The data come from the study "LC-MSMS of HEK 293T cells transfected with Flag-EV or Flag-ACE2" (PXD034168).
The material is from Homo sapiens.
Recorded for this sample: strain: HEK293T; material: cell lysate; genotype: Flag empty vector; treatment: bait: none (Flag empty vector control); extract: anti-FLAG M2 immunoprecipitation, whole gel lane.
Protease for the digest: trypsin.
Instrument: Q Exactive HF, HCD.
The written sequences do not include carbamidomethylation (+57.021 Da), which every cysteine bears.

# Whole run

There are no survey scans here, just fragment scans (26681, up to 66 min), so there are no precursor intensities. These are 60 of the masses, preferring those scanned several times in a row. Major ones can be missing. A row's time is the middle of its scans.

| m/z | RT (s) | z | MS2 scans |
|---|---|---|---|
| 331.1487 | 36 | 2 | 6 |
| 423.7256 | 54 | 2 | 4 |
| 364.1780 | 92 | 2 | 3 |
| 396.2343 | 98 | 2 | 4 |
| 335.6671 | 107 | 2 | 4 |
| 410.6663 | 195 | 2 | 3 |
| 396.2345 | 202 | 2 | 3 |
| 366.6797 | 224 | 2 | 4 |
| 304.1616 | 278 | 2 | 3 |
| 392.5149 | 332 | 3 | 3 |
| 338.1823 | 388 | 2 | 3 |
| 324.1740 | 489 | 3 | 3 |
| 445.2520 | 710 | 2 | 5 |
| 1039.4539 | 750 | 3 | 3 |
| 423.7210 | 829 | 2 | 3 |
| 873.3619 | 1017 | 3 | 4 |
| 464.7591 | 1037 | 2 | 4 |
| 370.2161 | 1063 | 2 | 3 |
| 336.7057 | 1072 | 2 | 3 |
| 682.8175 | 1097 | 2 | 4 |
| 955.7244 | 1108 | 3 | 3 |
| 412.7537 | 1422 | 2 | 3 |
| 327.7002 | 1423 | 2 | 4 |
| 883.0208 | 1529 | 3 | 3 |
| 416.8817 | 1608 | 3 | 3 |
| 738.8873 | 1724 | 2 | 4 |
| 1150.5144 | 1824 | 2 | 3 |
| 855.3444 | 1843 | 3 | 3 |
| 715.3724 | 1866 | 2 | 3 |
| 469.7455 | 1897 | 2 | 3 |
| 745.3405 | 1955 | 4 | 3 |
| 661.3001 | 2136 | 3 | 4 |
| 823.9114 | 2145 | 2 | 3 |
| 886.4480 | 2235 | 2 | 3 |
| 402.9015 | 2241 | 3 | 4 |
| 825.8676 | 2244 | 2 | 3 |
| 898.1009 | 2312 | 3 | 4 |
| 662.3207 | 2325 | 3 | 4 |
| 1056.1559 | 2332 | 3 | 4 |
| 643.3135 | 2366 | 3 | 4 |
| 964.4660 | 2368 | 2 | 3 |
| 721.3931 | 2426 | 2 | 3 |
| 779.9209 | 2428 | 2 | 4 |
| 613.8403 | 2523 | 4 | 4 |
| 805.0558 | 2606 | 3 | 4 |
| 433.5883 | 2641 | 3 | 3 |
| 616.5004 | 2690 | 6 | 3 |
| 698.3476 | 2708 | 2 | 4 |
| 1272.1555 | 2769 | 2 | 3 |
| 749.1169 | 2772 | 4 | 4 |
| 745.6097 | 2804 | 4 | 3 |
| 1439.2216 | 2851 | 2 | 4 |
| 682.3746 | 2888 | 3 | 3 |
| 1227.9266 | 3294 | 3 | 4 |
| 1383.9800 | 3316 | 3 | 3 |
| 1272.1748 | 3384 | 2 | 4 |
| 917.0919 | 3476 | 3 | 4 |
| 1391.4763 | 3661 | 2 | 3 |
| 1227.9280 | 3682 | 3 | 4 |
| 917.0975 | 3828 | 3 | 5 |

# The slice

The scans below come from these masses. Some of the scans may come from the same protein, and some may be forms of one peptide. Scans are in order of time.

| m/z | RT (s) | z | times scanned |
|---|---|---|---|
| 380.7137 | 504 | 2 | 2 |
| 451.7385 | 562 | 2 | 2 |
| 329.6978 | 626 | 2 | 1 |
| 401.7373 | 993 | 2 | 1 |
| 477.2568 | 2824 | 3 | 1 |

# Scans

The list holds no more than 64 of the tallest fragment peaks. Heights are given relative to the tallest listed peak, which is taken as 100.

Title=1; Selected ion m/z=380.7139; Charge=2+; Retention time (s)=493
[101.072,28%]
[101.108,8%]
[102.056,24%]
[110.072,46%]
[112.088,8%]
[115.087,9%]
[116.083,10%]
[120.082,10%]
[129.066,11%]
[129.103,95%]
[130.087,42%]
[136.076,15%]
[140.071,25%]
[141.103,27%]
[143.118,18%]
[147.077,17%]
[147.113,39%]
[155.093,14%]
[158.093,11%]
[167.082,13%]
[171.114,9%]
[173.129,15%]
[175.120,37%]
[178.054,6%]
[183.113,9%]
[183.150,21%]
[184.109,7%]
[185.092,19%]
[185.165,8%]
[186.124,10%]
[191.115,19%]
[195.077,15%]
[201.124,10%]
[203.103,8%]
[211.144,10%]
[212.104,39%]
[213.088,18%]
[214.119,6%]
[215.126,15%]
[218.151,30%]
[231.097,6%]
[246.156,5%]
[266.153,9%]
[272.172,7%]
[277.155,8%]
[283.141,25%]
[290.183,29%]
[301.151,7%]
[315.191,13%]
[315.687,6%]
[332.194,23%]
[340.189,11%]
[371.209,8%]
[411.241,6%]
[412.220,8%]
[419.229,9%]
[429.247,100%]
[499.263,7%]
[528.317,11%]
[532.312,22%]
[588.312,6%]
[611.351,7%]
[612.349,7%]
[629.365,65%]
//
Matched peaks: nothing assigned
Likeliest peptide: unassigned

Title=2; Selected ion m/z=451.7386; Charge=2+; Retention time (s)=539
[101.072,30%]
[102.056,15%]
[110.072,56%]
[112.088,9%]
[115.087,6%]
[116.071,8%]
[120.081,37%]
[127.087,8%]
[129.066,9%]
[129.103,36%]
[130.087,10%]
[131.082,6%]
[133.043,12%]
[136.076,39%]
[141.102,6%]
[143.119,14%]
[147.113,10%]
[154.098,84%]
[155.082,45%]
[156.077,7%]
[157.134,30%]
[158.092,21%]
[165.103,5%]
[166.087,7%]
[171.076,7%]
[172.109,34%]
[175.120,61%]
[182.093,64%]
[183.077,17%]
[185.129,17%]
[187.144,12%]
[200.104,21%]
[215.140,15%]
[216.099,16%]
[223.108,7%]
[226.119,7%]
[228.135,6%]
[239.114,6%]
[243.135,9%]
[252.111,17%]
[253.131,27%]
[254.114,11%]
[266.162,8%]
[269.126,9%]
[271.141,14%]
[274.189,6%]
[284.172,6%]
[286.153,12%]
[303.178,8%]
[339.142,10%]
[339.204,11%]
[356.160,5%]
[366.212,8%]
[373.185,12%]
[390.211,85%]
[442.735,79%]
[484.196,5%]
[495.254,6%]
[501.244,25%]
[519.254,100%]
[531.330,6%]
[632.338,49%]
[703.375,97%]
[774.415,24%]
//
Matched peaks: 175.120: y1 | 303.178: y2 | 390.211: y3 | 519.254: y4 | 632.338: y5 | 703.375: y6 | 774.415: y7 | 200.104: b2 | 271.141: b3 | 158.092: y1-NH3 | 286.153: y2-NH3 | 373.185: y3-NH3 | 501.244: y4-H2O | 182.093: b2-H2O | 183.077: b2-NH3 | 253.131: b3-H2O | 254.114: b3-NH3 | 366.212: b4-H2O | 495.254: b5-H2O | 101.072: a1 | 172.109: a2 | 442.735: precursor-H2O(2+) | 157.134: internal AL-CO | 185.129: internal AL | 215.140: internal LE-CO | 216.099: internal SQ | 243.135: internal LE | 102.056: Imm-E | 112.088: Imm-R-NH3
Likeliest peptide: QAALESQR 0.99
Source protein: Rabenosyn-5 (RBSN, Q9H1K0)

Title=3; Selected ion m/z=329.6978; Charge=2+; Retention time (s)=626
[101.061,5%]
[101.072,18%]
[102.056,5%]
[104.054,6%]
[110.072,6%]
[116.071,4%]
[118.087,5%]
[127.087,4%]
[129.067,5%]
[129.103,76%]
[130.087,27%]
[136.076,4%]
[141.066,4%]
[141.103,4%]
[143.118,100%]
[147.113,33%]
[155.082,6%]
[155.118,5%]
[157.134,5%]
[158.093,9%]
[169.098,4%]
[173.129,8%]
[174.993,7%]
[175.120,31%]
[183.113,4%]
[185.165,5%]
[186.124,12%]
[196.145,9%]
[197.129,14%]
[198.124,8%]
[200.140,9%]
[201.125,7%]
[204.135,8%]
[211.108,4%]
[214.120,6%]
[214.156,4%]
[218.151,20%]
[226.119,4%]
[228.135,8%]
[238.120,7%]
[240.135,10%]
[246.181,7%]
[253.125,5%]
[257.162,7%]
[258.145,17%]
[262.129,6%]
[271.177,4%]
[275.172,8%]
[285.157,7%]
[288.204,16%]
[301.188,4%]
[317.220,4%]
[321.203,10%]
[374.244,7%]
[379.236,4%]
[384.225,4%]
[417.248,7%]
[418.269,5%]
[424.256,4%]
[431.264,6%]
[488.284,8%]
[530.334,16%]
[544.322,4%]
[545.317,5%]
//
Matched peaks: 147.113: y1 | 204.135: y2 | 275.172: y3 | 374.244: y4 | 431.264: y5 | 530.334: y6 | 228.135: b2 | 285.157: b3 | 384.225: b4 | 129.103: y1-H2O | 130.087: y1-NH3 | 186.124: y2-H2O | 258.145: y3-NH3 | 211.108: b2-NH3 | 101.072: a1 | 200.140: a2 | 257.162: a3
Likeliest peptide: QVGVAGK 0.98
Source protein: Iron-responsive element-binding protein 2 (IREB2, P48200)

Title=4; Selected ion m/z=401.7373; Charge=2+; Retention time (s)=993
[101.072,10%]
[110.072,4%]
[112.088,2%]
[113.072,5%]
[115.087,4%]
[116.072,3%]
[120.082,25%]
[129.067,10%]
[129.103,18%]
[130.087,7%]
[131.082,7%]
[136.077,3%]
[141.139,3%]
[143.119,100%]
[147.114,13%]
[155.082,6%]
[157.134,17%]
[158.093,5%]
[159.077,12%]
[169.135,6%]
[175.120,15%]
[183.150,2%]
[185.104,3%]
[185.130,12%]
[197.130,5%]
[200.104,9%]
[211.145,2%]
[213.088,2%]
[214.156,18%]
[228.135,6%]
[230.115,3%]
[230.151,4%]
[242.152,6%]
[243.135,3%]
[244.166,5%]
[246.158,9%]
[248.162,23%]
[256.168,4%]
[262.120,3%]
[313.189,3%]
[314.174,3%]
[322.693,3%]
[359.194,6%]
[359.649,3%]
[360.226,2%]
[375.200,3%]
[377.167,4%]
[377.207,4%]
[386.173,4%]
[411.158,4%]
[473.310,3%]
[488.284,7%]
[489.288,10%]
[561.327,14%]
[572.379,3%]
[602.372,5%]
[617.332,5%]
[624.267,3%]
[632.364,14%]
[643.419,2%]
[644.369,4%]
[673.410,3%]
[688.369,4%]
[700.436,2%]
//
Matched peaks: 147.114: y1 | 248.162: y2 | 377.207: y3 | 561.327: y5 | 632.364: y6 | 242.152: b3 | 313.189: b4 | 129.103: y1-H2O | 130.087: y1-NH3 | 230.151: y2-H2O | 359.194: y3-H2O | 143.119: a2 | 214.156: a3 | 157.134: internal AL-CO | 185.130: internal AL | 243.135: internal LE | 256.168: internal AAL | 314.174: internal ALE
Likeliest peptide: VAAALETK 0.98
Source protein: APC membrane recruitment protein 2 (AMER2, Q8N7J2)

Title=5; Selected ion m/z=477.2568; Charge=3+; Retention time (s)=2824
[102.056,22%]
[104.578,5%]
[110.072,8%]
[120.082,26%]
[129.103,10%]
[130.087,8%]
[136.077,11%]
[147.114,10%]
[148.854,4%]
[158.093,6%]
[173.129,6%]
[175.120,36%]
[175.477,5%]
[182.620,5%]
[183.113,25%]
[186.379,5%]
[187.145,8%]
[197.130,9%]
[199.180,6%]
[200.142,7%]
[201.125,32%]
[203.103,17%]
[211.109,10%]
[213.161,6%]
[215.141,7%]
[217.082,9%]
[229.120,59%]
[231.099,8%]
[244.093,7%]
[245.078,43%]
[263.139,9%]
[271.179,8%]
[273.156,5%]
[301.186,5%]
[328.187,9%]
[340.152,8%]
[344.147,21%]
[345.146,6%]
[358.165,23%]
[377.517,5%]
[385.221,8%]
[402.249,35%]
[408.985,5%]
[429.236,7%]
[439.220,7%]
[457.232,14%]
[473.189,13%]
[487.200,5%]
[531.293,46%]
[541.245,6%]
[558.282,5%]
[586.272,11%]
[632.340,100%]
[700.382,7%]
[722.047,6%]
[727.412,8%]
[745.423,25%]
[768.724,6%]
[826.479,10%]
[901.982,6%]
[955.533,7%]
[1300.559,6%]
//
Matched peaks: 175.120: y1 | 402.249: y3 | 531.293: y4 | 632.340: y5 | 745.423: y6 | 229.120: b2 | 358.165: b3 | 457.232: b4 | 586.272: b5 | 158.093: y1-NH3 | 271.179: y2-NH3 | 385.221: y3-NH3 | 727.412: y6-H2O | 826.479: y7-H2O | 955.533: y8-H2O | 211.109: b2-H2O | 340.152: b3-H2O | 439.220: b4-H2O | 201.125: a2 | 429.236: a4 | 558.282: a5 | 187.145: internal LT-CO | 197.130: internal LT-H2O | 203.103: internal TE-CO | 213.161: internal VL | 215.141: internal LT | 217.082: internal DE-CO | 231.099: internal TE | 244.093: internal EN | 245.078: internal DE | 328.187: internal VEV | 344.147: internal DEV | 473.189: internal DEVE | 102.056: Imm-E
Likeliest peptide: LDEVEVLTENLR 0.99
Source protein: Rabenosyn-5 (RBSN, Q9H1K0)

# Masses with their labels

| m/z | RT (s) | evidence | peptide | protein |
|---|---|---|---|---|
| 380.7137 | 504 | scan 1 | unknown | - |
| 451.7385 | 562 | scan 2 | QAALESQR | RBSN |
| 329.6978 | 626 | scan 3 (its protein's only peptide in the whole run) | QVGVAGK | IREB2 (rests on one peptide) |
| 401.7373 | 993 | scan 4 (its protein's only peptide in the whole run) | VAAALETK | AMER2 (rests on one peptide) |
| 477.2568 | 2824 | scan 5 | LDEVEVLTENLR | RBSN |

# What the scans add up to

- Scans 2 and 5: 2 peptides of Rabenosyn-5 (RBSN, Q9H1K0). These scans cover residues 402-409 and 759-770 of its 784 residues.